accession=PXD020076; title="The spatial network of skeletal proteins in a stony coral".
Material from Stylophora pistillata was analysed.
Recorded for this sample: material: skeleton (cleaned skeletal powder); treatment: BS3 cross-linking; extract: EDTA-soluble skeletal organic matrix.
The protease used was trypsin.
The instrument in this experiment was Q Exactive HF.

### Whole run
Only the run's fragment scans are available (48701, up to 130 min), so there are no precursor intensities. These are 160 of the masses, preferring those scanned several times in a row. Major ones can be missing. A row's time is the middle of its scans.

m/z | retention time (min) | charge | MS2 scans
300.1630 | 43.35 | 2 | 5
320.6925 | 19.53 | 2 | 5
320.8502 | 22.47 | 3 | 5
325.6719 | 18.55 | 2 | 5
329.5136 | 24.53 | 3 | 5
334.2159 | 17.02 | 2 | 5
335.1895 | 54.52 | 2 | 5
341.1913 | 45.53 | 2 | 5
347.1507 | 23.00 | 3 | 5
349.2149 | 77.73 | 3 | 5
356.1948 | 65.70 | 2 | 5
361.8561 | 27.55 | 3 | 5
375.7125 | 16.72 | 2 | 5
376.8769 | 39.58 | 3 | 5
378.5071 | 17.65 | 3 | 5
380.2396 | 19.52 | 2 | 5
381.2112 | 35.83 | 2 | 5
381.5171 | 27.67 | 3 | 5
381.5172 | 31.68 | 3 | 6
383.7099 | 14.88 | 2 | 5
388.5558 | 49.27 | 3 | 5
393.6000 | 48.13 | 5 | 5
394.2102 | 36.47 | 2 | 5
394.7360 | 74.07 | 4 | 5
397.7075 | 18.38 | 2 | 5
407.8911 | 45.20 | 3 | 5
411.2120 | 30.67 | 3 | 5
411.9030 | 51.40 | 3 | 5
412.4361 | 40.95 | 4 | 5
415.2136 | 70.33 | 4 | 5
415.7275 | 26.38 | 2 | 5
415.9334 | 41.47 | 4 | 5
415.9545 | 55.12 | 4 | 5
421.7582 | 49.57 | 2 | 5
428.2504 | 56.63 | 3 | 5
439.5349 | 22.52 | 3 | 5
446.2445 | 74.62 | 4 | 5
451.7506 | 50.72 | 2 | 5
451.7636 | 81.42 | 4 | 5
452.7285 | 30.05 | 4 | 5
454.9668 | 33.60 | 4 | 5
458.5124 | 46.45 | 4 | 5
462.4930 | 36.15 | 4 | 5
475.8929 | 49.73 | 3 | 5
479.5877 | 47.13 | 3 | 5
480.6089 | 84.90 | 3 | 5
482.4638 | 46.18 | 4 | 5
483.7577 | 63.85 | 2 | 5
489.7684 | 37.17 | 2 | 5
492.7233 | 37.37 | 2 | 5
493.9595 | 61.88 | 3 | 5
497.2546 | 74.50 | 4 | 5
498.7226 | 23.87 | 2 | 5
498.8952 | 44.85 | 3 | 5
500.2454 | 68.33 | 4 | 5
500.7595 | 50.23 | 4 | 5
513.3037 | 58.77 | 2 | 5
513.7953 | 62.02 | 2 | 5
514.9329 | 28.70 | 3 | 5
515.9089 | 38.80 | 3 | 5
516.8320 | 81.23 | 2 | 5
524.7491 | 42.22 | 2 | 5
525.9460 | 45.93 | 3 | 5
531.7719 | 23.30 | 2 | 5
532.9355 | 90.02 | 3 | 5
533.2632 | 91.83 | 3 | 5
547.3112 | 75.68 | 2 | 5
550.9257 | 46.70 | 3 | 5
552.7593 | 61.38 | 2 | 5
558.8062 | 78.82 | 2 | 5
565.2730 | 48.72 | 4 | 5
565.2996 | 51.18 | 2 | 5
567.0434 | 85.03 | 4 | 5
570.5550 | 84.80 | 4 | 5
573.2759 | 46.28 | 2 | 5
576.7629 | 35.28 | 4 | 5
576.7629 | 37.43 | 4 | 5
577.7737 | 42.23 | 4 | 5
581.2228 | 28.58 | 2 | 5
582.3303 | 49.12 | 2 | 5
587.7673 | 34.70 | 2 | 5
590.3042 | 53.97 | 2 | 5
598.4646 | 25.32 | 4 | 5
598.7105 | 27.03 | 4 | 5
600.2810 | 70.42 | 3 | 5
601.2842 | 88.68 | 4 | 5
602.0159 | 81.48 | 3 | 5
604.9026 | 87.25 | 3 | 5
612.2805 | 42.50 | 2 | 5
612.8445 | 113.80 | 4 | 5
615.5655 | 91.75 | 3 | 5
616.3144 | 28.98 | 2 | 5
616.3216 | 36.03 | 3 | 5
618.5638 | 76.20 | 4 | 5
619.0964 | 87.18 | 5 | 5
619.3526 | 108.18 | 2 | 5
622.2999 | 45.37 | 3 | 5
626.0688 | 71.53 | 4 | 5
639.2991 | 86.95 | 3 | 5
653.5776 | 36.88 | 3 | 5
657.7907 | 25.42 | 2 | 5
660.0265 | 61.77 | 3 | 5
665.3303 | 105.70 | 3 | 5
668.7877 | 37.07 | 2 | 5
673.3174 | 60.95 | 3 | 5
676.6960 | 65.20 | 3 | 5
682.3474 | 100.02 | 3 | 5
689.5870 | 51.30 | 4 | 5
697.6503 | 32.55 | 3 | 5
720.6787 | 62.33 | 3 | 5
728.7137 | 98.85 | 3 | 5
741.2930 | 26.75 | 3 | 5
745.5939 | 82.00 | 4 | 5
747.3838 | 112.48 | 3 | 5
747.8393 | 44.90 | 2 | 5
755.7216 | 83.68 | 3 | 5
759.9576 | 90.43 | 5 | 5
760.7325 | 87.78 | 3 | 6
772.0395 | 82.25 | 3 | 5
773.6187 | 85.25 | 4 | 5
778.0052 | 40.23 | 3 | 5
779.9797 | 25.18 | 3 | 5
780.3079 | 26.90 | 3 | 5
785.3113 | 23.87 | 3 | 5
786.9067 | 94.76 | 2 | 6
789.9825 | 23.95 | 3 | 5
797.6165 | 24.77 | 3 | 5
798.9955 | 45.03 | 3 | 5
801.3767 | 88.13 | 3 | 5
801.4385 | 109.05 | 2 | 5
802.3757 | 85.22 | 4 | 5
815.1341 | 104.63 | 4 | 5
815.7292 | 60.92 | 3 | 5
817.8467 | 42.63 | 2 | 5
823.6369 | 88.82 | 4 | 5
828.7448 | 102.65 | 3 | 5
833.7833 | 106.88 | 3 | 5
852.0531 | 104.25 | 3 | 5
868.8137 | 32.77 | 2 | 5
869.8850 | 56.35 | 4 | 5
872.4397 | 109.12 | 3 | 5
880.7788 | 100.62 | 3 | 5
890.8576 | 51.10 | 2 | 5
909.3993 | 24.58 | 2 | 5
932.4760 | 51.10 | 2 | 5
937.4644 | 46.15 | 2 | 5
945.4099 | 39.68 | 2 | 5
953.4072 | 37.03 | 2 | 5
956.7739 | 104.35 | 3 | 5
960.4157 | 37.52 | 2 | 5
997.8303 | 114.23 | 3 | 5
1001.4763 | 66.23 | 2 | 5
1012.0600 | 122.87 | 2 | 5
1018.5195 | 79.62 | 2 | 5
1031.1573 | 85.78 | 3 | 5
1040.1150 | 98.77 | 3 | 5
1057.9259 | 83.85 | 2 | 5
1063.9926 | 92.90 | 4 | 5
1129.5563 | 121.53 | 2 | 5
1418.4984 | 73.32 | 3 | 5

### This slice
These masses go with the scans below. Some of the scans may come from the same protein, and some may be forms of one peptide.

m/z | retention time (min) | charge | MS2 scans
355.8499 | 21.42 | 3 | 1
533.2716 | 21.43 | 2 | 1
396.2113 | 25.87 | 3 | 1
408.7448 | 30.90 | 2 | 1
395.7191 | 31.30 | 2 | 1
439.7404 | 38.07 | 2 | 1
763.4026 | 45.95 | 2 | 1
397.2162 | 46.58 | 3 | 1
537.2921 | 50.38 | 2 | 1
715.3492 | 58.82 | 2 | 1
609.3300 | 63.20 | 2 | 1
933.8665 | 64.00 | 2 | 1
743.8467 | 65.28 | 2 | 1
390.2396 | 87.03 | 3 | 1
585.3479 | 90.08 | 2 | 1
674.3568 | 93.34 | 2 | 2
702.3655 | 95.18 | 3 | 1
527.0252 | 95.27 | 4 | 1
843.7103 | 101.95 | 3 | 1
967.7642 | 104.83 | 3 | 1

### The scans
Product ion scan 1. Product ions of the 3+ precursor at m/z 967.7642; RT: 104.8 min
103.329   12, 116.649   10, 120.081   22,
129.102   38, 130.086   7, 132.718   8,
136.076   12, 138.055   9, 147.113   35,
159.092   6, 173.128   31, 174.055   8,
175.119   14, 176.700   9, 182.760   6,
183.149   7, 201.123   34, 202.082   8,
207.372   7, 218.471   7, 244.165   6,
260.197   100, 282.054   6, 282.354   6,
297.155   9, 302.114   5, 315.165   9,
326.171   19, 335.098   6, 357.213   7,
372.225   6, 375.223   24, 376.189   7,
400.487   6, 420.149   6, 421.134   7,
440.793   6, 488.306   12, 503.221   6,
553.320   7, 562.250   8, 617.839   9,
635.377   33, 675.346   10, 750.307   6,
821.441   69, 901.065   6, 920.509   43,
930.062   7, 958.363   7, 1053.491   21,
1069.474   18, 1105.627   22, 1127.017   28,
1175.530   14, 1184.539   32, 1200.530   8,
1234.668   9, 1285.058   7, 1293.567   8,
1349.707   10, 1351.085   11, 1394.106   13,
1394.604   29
Fragment assignments: -
Sequence: none found

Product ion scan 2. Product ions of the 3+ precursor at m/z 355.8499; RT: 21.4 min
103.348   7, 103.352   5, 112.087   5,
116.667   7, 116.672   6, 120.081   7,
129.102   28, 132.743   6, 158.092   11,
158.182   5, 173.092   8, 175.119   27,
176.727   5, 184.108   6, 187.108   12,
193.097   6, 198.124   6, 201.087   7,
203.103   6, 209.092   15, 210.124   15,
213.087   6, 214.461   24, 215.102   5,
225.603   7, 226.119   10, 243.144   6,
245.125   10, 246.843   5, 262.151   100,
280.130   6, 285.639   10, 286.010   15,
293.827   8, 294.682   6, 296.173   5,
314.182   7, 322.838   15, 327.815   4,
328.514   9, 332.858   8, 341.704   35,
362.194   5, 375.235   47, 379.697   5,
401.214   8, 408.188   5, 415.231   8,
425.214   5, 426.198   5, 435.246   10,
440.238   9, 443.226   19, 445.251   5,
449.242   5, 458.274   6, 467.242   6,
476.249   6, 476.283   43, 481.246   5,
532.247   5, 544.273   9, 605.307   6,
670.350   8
Fragment assignments:
y1 +R	175.119
y2 +S	262.151
y3 +L	375.235
y4 +T	476.283
y8 2+	476.249
b2 +NK	243.144
b3 +A	314.182
b4 +E	443.226
y1-NH3	158.092
y2-NH3	245.125
y4-H2O	458.274
y5-H2O	605.307
y8-H2O 2+	467.242
b2-NH3	226.119
b3-H2O	296.173
b4-H2O	425.214
b4-NH3	426.198
a4	415.231
int(AE-CO)	173.092
int(AE)	201.087
imm. R-NH3	112.087
Sequence: NKAEM[+15.9949]TLSR
ID confidence: 99%
Protein: Inactive pancreatic lipase-related protein 1 (Pnliprp1, A0A2B4SNE4)

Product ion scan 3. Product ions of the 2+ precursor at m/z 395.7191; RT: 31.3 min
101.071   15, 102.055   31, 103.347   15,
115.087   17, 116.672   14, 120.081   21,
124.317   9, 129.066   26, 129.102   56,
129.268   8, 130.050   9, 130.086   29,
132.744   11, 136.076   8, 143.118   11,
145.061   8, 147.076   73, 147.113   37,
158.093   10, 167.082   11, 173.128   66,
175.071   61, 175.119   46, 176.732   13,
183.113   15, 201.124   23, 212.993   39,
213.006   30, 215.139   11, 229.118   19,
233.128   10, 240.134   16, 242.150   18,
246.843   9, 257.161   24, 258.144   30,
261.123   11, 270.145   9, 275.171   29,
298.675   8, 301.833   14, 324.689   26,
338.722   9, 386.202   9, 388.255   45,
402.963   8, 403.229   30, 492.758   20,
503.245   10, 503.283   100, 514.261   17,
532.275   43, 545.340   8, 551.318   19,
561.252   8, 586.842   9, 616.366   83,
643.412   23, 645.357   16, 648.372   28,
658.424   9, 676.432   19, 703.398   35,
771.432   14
Fragment assignments: -
Sequence: unknown

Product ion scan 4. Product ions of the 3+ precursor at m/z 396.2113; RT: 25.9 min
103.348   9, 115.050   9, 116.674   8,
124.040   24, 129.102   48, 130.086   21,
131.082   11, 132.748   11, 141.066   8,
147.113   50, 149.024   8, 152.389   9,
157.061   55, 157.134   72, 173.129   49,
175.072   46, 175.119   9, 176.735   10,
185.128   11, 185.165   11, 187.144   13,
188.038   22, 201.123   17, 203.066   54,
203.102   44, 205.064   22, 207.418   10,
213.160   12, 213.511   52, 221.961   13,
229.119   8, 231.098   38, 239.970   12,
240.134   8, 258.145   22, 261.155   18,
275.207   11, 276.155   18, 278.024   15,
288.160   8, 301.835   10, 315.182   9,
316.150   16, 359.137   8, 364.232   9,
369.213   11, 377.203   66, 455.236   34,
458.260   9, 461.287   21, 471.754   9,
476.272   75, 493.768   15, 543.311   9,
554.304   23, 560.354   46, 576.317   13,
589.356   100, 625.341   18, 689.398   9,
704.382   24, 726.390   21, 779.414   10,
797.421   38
Fragment assignments:
y1 +K	147.113
y2 +N	261.155
y2 2+	131.082
y4 +GH	455.236
y5 +V	554.304
y6 +A	625.341
y7 +T	726.390
y8 +A	797.421
b2 +AL	185.128
y1-H2O	129.102
y1-NH3	130.086
y8-H2O	779.414
a2	157.134
Sequence: ALGM[+15.9949]ATAVGHNK at M+1
ID confidence: 90%
Protein: Golgi-associated plant pathogenesis-related protein 1 (GLIPR2, A0A2B4SHK1)

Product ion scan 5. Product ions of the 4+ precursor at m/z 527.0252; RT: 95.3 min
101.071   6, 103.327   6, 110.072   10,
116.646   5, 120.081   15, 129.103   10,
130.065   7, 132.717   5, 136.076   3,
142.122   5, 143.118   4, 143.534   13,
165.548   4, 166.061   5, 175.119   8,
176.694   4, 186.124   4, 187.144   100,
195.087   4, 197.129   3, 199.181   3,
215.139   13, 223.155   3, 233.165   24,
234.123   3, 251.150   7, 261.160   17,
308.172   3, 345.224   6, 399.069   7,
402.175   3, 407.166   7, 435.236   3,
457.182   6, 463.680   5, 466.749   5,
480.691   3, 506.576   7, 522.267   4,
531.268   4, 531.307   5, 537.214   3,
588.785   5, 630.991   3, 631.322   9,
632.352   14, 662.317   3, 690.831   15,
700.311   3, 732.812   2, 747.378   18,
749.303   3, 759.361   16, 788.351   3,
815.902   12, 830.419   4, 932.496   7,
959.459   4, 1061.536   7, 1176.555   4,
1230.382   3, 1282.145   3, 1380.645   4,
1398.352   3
Fragment assignments:
y1 +R	175.119
y3 +AV	345.224
y4 +W	531.307
y5 +T	632.352
y6 +D	747.378
y8 +GK	932.496
y8 2+	466.749
y9 +E	1061.536
y9 2+	531.268
y10 +N[+0.9840]	1176.555
y10 2+	588.785
y11 2+ +F	662.317
y12 +G	1380.645
y12 2+	690.831
y13 2+ +H	759.361
y13 3+	506.576
y14 2+ +I	815.902
y16 3+ +FI	630.991
b2 +TI	215.139
y9-H2O 2+	522.267
b2-H2O	197.129
a2	187.144
int(GK)	186.124
int(HG)	195.087
int(IH-CO)	223.155
int(IF-CO)	233.165
int(IH)	251.150
int(IF)	261.160
int(IHG)	308.172
int(HGFN[+0.9840])	457.182
imm. H	110.072
imm. F	120.081
Sequence: TIFIIHGFN[+0.9840]EGKDTWAVR
ID confidence: 99%
Protein: Inactive pancreatic lipase-related protein 1 (Pnliprp1, A0A2B4SNE4)

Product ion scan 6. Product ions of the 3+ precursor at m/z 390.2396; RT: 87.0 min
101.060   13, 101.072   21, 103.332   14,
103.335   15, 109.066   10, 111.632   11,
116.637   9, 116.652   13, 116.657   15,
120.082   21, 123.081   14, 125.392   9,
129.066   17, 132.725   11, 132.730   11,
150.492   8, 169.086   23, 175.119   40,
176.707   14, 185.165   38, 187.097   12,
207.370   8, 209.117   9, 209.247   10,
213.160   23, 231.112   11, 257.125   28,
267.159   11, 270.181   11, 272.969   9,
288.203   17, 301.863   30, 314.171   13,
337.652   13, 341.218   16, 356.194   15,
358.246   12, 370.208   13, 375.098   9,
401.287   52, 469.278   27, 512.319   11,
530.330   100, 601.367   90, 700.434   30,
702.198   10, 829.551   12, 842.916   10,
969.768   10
Fragment assignments:
y1 +R	175.119
y2 +I	288.203
y3 +L	401.287
y4 +E	530.330
y5 +A	601.367
y6 +V	700.434
b2 +LV	213.160
b3 +G	270.181
b4 +A	341.218
b5 +Q	469.278
y4-H2O	512.319
a2	185.165
int(GA)	129.066
int(GAQ)	257.125
int(AEL)	314.171
int(VGAQ)	356.194
int(AQVA)	370.208
imm. Q	101.072
Sequence: LVGAQVAELIR
ID confidence: 99%
Protein: Inactive pancreatic lipase-related protein 1 (Pnliprp1, A0A2B4SNE4)

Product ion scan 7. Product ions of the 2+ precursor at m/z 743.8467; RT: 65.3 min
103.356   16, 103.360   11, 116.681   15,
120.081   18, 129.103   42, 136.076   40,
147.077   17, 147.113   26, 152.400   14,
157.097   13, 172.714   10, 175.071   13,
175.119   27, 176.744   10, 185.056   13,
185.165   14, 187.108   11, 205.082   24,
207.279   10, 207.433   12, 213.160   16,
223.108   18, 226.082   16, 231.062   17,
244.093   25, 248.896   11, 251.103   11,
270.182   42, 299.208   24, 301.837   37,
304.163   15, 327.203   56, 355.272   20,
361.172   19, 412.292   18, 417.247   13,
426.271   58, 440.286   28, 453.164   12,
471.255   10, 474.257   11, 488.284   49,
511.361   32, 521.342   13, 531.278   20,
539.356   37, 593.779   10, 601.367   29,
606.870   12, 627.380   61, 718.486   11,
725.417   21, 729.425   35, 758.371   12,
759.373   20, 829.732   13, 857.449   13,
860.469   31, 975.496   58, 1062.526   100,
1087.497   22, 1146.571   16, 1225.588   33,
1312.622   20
Fragment assignments:
y1 +R	175.119
y2 +E	304.163
y3 +I	417.247
y4 +A	488.284
y5 +I	601.367
y6 +Q	729.425
y7 +M	860.469
y8 +D	975.496
y9 +S	1062.526
y10 +Y	1225.588
y11 +S	1312.622
b2 +SS	175.071
y4-NH3	471.255
b3-H2O	244.093
a2	147.077
int(QIAI)	426.271
int(SYSD)	453.164
imm. Y	136.076
Sequence: SSSYSDMQIAIER
ID confidence: 99%
Protein: Putative G-protein coupled receptor 112 (GPR112, A0A2B4RNY0)

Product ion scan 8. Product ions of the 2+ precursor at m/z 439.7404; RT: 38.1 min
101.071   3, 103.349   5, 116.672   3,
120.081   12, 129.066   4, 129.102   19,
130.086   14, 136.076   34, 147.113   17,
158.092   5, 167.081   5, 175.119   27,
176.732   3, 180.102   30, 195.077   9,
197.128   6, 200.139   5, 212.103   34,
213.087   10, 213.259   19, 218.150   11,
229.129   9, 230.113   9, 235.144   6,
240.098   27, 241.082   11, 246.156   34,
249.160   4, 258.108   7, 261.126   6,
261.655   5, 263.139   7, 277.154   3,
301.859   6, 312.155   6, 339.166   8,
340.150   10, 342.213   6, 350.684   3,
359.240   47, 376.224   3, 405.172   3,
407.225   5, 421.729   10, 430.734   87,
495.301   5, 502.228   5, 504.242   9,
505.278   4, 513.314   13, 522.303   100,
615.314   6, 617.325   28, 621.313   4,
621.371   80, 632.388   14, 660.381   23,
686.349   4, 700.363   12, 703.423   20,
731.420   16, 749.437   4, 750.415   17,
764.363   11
Fragment assignments:
y1 +R	175.119
y2 +A	246.156
y3 +L	359.240
y4 +Y	522.303
y4 2+	261.655
y5 +V	621.371
y6 +Q[+0.9840]	750.415
b2 +QQ[+0.9840]	258.108
y1-NH3	158.092
y2-NH3	229.129
y3-NH3	342.213
y4-NH3	505.278
b2-H2O	240.098
b2-NH3	241.082
b3-H2O	339.166
b3-NH3	340.150
b4-H2O	502.228
b5-H2O	615.314
b6-H2O	686.349
a1	101.071
a2	230.113
prec-H2O 2+	430.734
int(VY-CO)	235.144
int(YL-CO)	249.160
int(VY)	263.139
int(YL)	277.154
int(VYL)	376.224
imm. Y	136.076
Sequence: QQ[+0.9840]VYLAR
ID confidence: 90%
Alternatives: Q[+0.9840]QVYLAR 10%
Protein: Metalloendopeptidase (nas-15, A0A2B4REZ7)

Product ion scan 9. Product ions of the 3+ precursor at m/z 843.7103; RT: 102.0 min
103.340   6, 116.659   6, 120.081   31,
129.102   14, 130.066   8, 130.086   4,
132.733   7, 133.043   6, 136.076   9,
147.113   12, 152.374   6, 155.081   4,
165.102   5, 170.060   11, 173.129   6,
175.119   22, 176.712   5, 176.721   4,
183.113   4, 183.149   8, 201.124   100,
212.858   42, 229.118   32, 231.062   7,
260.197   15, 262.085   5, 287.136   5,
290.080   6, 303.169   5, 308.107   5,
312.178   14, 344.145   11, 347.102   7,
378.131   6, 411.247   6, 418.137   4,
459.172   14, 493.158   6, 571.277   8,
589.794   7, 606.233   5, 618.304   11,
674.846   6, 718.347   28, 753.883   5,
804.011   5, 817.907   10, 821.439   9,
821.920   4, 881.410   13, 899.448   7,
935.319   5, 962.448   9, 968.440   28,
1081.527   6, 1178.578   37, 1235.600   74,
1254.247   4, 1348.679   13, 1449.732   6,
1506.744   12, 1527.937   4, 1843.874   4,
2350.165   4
Fragment assignments:
y1 +R	175.119
y2 +H	312.178
y3 +V	411.247
y4 +C[+57.0215]	571.277
y5 +F	718.347
y6 +Y	881.410
y7 +S	968.440
y8 +L	1081.527
y9 +P	1178.578
y9 2+	589.794
y10 +G	1235.600
y10 2+	618.304
y11 +I	1348.679
y11 2+	674.846
y12 +T	1449.732
y13 +G	1506.744
y13 2+	753.883
y15 2+ +GA	817.907
y17 2+ +C[+57.0215]E	962.448
b2 +DI	229.118
b3 +D	344.145
b4 +D	459.172
a2	201.124
int(GP)	155.081
int(DD)	231.062
int(C[+57.0215]E-CO)	262.085
int(GAGT)	287.136
int(C[+57.0215]E)	290.080
int(FC[+57.0215])	308.107
int(C[+57.0215]EG)	347.102
int(DDF)	378.131
int(C[+57.0215]EGA)	418.137
imm. F	120.081
imm. C(cam)	133.043
imm. Y	136.076
Sequence: DIDDFC[+57.0215]EGAGTIGPLSYFC[+57.0215]VHR
ID confidence: 99%
Protein: Putative G-protein coupled receptor 112 (GPR112, A0A2B4RNY0)

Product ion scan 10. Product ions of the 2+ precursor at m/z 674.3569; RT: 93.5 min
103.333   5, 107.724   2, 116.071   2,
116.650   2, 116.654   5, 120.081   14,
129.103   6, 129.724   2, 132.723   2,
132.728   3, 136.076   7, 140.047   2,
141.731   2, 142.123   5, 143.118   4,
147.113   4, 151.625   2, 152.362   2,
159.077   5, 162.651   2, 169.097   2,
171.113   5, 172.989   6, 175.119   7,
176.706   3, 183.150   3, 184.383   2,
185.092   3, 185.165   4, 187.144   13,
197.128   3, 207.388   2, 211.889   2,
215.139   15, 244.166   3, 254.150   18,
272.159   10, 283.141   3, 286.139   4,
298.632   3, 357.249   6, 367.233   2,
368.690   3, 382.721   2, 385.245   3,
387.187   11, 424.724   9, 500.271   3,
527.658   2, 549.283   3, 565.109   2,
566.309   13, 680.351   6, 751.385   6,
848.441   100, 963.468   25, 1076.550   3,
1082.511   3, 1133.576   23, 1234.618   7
Fragment assignments:
y1 +R	175.119
y4 +PFF	566.309
y5 +N	680.351
y6 +A	751.385
y7 +P	848.441
y7 2+	424.724
y8 +D	963.468
y9 +L	1076.550
y10 +G	1133.576
y11 +T	1234.618
b2 +IT	215.139
b3 +G	272.159
b4 +L	385.245
b5 +D	500.271
y4-NH3	549.283
b2-H2O	197.128
b3-H2O	254.150
b4-H2O	367.233
a2	187.144
a3	244.166
a4	357.249
int(GL-CO)	143.118
int(TG)	159.077
int(PA)	169.097
int(GL)	171.113
int(PAN)	283.141
int(GLD)	286.139
int(TGLD)	387.187
imm. F	120.081
Sequence: ITGLDPANPFFR
ID confidence: 99%
Protein: Inactive pancreatic lipase-related protein 1 (Pnliprp1, A0A2B4SNE4)

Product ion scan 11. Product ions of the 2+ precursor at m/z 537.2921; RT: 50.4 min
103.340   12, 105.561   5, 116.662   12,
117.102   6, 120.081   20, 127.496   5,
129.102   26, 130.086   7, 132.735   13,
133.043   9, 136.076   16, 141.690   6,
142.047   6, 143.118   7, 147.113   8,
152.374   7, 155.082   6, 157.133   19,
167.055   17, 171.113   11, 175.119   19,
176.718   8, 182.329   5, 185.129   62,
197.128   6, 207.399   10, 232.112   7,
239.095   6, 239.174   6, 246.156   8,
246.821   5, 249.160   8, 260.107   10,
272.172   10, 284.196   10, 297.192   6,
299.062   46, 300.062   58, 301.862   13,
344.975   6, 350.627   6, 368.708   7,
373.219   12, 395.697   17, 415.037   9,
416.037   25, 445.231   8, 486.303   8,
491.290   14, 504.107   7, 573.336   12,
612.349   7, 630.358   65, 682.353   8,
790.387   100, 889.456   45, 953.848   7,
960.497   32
Fragment assignments:
y1 +R	175.119
y2 +P	272.172
y3 +T	373.219
y4 +L	486.303
y5 +S	573.336
y6 +G	630.358
y7 +C[+57.0215]	790.387
y7 2+	395.697
y8 +V	889.456
y8 2+	445.231
y9 +A	960.497
b2 +IA	185.129
b3 +V	284.196
y6-H2O	612.349
a2	157.133
int(AV-CO)	143.118
int(AV)	171.113
int(VC[+57.0215]-CO)	232.112
int(VC[+57.0215])	260.107
imm. C(cam)	133.043
Sequence: IAVC[+57.0215]GSLTPR
ID confidence: 99%
Protein: Latent-transforming growth factor beta-binding protein 1 (LTBP1, A0A2B4RVW0)

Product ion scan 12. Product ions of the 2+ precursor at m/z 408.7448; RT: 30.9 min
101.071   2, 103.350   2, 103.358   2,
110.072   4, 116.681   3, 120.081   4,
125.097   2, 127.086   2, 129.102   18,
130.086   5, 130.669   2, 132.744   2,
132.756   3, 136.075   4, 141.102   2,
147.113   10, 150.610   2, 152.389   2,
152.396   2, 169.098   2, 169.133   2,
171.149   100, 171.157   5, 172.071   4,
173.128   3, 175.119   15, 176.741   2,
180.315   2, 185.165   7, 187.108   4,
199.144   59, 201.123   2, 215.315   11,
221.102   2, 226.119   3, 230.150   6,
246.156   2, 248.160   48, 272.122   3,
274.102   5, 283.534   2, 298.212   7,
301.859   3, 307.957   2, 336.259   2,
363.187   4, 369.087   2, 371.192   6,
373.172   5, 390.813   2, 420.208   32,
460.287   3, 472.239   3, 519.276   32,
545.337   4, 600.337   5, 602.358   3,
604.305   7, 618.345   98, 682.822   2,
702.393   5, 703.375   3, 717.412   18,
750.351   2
Fragment assignments:
y1 +K	147.113
y2 +T	248.160
y3 +D	363.187
y4 +G	420.208
y5 +V	519.276
y6 +V	618.345
y7 +V	717.412
b2 +VV	199.144
b3 +V	298.212
y1-H2O	129.102
y1-NH3	130.086
y2-H2O	230.150
y6-H2O	600.337
a2	171.149
int(VGD)	272.122
int(GDT)	274.102
int(VVGD)	371.192
int(VGDT)	373.172
Sequence: VVVVGDTK
ID confidence: 99%
Protein: Glycosyltransferase STELLO1 (AWC38_SpisGene9194, A0A2B4SCG2)

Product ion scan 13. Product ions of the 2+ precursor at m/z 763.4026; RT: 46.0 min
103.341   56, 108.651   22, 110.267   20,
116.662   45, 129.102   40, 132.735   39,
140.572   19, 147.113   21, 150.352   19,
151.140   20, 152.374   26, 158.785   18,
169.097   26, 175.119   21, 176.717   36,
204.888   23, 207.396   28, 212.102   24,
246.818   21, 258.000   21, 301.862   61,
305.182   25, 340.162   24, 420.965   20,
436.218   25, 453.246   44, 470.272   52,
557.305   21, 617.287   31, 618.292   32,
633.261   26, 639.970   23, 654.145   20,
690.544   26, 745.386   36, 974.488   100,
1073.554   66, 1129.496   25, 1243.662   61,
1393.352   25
Fragment assignments:
y1 +R	175.119
y4 +PPT	470.272
y5 +S	557.305
y7 +ST	745.386
y9 +TQ	974.488
y10 +V	1073.554
y12 +GL	1243.662
b2 +NP	212.102
b4 +AG	340.162
b5 +L	453.246
b5-NH3	436.218
Sequence: NPAGLVTQSTSPPTR
ID confidence: 99%
Protein: Versican core protein (VCAN, A0A2B4RS15)

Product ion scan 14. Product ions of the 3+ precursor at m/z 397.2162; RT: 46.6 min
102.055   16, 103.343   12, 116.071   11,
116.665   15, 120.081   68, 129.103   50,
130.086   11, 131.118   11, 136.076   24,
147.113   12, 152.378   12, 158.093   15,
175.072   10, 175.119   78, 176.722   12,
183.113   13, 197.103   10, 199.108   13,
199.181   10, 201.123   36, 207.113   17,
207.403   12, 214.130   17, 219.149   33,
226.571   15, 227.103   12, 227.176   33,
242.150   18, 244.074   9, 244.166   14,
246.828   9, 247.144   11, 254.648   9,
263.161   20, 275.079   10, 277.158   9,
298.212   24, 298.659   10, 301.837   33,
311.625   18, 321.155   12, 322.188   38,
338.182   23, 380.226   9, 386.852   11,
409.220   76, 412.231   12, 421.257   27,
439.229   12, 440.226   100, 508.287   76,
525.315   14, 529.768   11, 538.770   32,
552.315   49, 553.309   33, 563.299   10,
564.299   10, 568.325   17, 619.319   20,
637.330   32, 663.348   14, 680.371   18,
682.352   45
Fragment assignments:
y1 +R	175.119
y2 +Y	338.182
y3 +A	409.220
y4 +V	508.287
y4 2+	254.648
y5 +E	637.330
b2 +GR	214.130
b4 +PE	440.226
b5 +I	553.309
b5 2+	277.158
b6 +E	682.352
y1-NH3	158.093
y2-NH3	321.155
y5-H2O	619.319
b2-NH3	197.103
a4	412.231
a5	525.315
imm. E	102.055
imm. Y	136.076
Sequence: GRPEIEVAYR
ID confidence: 99%
Protein: Follistatin (FST, A0A2B4T2X2)

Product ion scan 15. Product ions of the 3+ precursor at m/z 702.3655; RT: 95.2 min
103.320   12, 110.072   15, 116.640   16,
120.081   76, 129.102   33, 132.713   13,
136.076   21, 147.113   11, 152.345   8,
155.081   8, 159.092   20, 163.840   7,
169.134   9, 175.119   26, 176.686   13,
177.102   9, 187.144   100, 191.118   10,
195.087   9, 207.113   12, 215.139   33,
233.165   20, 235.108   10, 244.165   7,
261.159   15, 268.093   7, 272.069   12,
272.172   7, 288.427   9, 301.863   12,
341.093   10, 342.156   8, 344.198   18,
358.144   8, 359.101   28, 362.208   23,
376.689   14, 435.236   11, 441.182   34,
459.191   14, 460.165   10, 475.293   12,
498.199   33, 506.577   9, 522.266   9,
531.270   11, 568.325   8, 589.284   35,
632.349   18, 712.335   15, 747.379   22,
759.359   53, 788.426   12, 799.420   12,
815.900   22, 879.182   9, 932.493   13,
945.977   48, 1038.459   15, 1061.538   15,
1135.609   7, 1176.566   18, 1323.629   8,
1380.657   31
Same neutral mass as scan 5, at another charge and at about the same time. Shared peaks include scan 5's y6, y8, y9, y9 2+, y10, y12, y13 2+ and y14 2+.
Fragment assignments:
y1 +R	175.119
y5	632.349
y6 +D	747.379
y8 +GK	932.493
y9 +E	1061.538
y9 2+	531.270
y10 +N[+0.9840]	1176.566
y11 +F	1323.629
y12 +G	1380.657
y13 2+ +H	759.359
y14 2+ +I	815.900
y16 2+ +FI	945.977
b2 +TI	215.139
b3 +F	362.208
b4 +I	475.293
y9-H2O 2+	522.266
b3-H2O	344.198
a2	187.144
int(HG)	195.087
int(IF-CO)	233.165
int(IF)	261.159
int(HGF)	342.156
imm. H	110.072
imm. F	120.081
imm. W	159.092
Sequence: TIFIIHGFN[+0.9840]EGKDTWAVR
ID confidence: 99%
Protein: Inactive pancreatic lipase-related protein 1 (Pnliprp1, A0A2B4SNE4)

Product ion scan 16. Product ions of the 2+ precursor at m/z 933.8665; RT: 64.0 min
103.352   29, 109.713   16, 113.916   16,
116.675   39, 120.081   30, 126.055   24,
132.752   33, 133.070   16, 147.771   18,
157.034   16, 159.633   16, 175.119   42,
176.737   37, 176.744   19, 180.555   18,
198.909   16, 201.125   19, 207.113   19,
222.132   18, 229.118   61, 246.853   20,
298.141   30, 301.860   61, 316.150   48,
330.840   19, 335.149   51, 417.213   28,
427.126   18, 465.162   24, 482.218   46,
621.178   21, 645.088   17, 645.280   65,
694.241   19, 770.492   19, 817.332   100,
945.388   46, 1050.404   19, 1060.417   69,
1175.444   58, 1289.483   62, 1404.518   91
Fragment assignments:
y1 +R	175.119
y2 +C[+57.0215]	335.149
y3 +F	482.218
y4 +Y	645.280
y6 +GD	817.332
y7 +Q	945.388
y8 +D	1060.417
y9 +D	1175.444
y10 +N	1289.483
y11 +D	1404.518
b2 +ID	229.118
b3 +S	316.150
b9	1050.404
y11-NH3 2+	694.241
b3-H2O	298.141
a2	201.125
int(DSFD)	465.162
imm. F	120.081
Sequence: IDSFDNDDQGDYFC[+57.0215]R
ID confidence: 99%
Protein: Putative G-protein coupled receptor 112 (GPR112, A0A2B4RNY0)

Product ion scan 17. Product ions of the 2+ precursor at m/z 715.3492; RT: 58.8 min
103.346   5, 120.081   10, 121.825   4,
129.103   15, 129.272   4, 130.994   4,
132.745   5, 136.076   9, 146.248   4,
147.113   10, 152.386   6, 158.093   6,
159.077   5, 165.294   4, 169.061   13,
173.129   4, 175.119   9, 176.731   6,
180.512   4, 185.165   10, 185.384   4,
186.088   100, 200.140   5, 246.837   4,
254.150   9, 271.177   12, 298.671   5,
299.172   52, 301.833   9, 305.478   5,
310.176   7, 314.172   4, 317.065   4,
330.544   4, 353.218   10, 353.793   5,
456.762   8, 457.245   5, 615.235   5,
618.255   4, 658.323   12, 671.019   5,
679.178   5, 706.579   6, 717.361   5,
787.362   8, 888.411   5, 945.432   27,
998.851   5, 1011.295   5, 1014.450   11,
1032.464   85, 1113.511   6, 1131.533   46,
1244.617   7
Fragment assignments:
y1 +K	147.113
y2 +Y	310.176
y3 +F	457.245
y5 +SN	658.323
y6 +E	787.362
y7 +T	888.411
y8 +G	945.432
y9 +S	1032.464
y10 +V	1131.533
y11 +I	1244.617
b2 +AN	186.088
b3 +I	299.172
y1-H2O	129.103
y9-H2O	1014.450
b2-NH3	169.061
a2	158.093
a3	271.177
int(GT)	159.077
imm. F	120.081
imm. Y	136.076
Sequence: ANIVSGTESNFYK
ID confidence: 99%
Protein: Metalloendopeptidase (nas-15, A0A2B4REZ7)

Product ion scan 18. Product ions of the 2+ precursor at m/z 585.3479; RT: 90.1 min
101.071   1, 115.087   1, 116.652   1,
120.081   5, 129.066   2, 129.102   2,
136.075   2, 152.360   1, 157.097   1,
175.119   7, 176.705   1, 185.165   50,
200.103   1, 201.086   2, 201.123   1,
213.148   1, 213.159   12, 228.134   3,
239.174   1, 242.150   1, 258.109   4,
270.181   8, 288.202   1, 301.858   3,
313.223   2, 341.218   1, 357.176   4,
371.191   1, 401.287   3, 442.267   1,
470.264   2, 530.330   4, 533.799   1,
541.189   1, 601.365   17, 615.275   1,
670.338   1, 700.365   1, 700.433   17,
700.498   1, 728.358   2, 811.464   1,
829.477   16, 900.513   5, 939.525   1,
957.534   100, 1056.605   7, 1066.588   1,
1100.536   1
Against scan 6, the neutral mass is about 0.98 Da heavier. The peaks in common include that scan's b3, b4, y1, y2, y3, y4, y5 and y6. Moved by the same mass: scan 6's b5 to 470.264.
Fragment assignments:
y1 +R	175.119
y2 +I	288.202
y3 +L	401.287
y4 +E	530.330
y5 +A	601.365
y6 +V	700.433
y7 +Q[+0.9840]	829.477
y8 +A	900.513
y9 +G	957.534
y10 +V	1056.605
b2 +LV	213.159
b3 +G	270.181
b4 +A	341.218
b5 +Q[+0.9840]	470.264
y7-H2O	811.464
y9-H2O	939.525
a2	185.165
a4	313.223
a5	442.267
int(GA-CO)	101.071
int(GA)	129.066
int(VG-CO)	129.102
int(VG)	157.097
int(AQ[+0.9840])	201.086
int(VGA)	228.134
int(GAQ[+0.9840])	258.109
int(VGAQ[+0.9840])	357.176
int(AQ[+0.9840]VA)	371.191
Sequence: LVGAQ[+0.9840]VAELIR
ID confidence: 99%
Protein: Inactive pancreatic lipase-related protein 1 (Pnliprp1, A0A2B4SNE4)

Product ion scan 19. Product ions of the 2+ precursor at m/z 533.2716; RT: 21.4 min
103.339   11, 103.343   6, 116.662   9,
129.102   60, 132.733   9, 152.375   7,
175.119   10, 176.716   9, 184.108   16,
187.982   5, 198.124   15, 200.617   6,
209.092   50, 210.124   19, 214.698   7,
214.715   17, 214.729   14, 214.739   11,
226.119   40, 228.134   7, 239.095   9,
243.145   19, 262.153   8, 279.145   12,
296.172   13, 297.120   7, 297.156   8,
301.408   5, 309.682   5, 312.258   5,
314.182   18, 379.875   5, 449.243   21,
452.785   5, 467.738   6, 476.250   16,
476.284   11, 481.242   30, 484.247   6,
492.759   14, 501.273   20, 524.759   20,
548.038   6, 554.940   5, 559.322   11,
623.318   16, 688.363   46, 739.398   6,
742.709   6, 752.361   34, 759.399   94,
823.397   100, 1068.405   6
The same neutral mass as scan 2, at another charge and at about the same time. The peaks in common include that scan's b2, b3, y1, y2, y4 and y8 2+.
Fragment assignments:
y1 +R	175.119
y2 +S	262.153
y4 +TL	476.284
y5 +M[+15.9949]	623.318
y6 +E	752.361
y7 +A	823.397
y8 2+ +K	476.250
b2 +NK	243.145
b3 +A	314.182
y5-CH4SO	559.322
y6-CH4SO	688.363
y7-CH4SO	759.399
y8-NH3 2+	467.738
b2-NH3	226.119
b3-H2O	296.172
b3-NH3	297.156
prec-CH4SO 2+	501.273
prec-NH3 2+	524.759
Sequence: NKAEM[+15.9949]TLSR
ID confidence: 99%
Protein: Inactive pancreatic lipase-related protein 1 (Pnliprp1, A0A2B4SNE4)

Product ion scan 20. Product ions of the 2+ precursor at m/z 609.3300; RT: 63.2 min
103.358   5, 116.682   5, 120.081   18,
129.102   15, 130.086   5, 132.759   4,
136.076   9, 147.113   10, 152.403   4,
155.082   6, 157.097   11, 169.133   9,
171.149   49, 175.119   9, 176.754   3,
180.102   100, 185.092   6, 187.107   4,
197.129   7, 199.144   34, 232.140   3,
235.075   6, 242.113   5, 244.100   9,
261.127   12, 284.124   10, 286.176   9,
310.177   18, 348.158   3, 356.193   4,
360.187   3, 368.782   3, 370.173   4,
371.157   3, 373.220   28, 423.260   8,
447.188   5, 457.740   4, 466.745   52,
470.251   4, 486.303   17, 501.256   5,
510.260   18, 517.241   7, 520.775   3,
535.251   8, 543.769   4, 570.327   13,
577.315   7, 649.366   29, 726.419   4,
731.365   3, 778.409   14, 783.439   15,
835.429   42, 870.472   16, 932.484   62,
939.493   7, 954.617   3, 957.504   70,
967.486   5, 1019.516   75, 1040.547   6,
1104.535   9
Fragment assignments:
y1 +R	175.119
y3 +PT	373.220
y4 +L	486.303
y5 +Y	649.366
y6 +E	778.409
y7 +G	835.429
y8 +P	932.484
y8 2+	466.745
y9 +S	1019.516
y9 2+	510.260
b2 +VV	199.144
b3 +S	286.176
y3-NH3	356.193
y8-H2O 2+	457.740
y9-H2O 2+	501.256
a2	171.149
int(PG)	155.082
int(SP-CO)	157.097
int(SP)	185.092
int(VS)	187.107
int(SPG)	242.113
int(PGE)	284.124
int(SPGE)	371.157
int(PGEY)	447.188
imm. Y	136.076
Sequence: VVSPGEYLPTR
ID confidence: 99%
Protein: Carboxylic ester hydrolase (ACHE, A0A2B4SCH6)

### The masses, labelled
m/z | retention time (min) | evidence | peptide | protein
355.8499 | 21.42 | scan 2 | NKAEM[+15.9949]TLSR | Pnliprp1
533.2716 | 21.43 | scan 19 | NKAEM[+15.9949]TLSR | Pnliprp1
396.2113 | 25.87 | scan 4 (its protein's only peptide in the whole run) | ALGM[+15.9949]ATAVGHNK at M+1 | GLIPR2 (rests on one peptide)
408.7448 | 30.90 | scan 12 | VVVVGDTK | Glycosyltransferase STELLO1 (A0A2B4SCG2)
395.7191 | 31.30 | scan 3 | unknown | -
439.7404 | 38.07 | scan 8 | QQ[+0.9840]VYLAR (site uncertain) | nas-15
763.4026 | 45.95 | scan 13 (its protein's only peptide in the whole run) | NPAGLVTQSTSPPTR | VCAN (rests on one peptide)
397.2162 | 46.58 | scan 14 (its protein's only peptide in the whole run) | GRPEIEVAYR | FST (rests on one peptide)
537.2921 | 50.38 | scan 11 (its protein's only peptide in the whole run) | IAVC[+57.0215]GSLTPR | LTBP1 (rests on one peptide)
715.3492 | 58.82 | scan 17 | ANIVSGTESNFYK | nas-15
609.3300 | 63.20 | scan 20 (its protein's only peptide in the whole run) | VVSPGEYLPTR | ACHE (rests on one peptide)
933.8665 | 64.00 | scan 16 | IDSFDNDDQGDYFC[+57.0215]R | GPR112
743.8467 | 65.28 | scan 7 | SSSYSDMQIAIER | GPR112
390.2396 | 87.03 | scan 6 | LVGAQVAELIR | Pnliprp1
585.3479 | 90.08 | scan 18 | LVGAQ[+0.9840]VAELIR | Pnliprp1
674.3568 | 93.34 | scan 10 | ITGLDPANPFFR | Pnliprp1
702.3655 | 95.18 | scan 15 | TIFIIHGFN[+0.9840]EGKDTWAVR | Pnliprp1
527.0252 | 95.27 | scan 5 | TIFIIHGFN[+0.9840]EGKDTWAVR | Pnliprp1
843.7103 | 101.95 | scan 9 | DIDDFC[+57.0215]EGAGTIGPLSYFC[+57.0215]VHR | GPR112
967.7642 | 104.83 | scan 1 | unknown | -

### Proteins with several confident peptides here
- Scans 2, 5, 6, 10, 15, 18 and 19: 4 peptides of Inactive pancreatic lipase-related protein 1 (Pnliprp1, A0A2B4SNE4). These scans cover residues 119-136, 179-189 and 224-244 of its 648 residues.
- Scans 7, 9 and 16: 3 peptides of Putative G-protein coupled receptor 112 (GPR112, A0A2B4RNY0). These scans cover residues 191-212, 383-397 and 440-452 of its 1806 residues.
- Scans 8 and 17: 2 peptides of Metalloendopeptidase (nas-15, A0A2B4REZ7). These scans cover residues 134-140 and 176-188 of its 366 residues.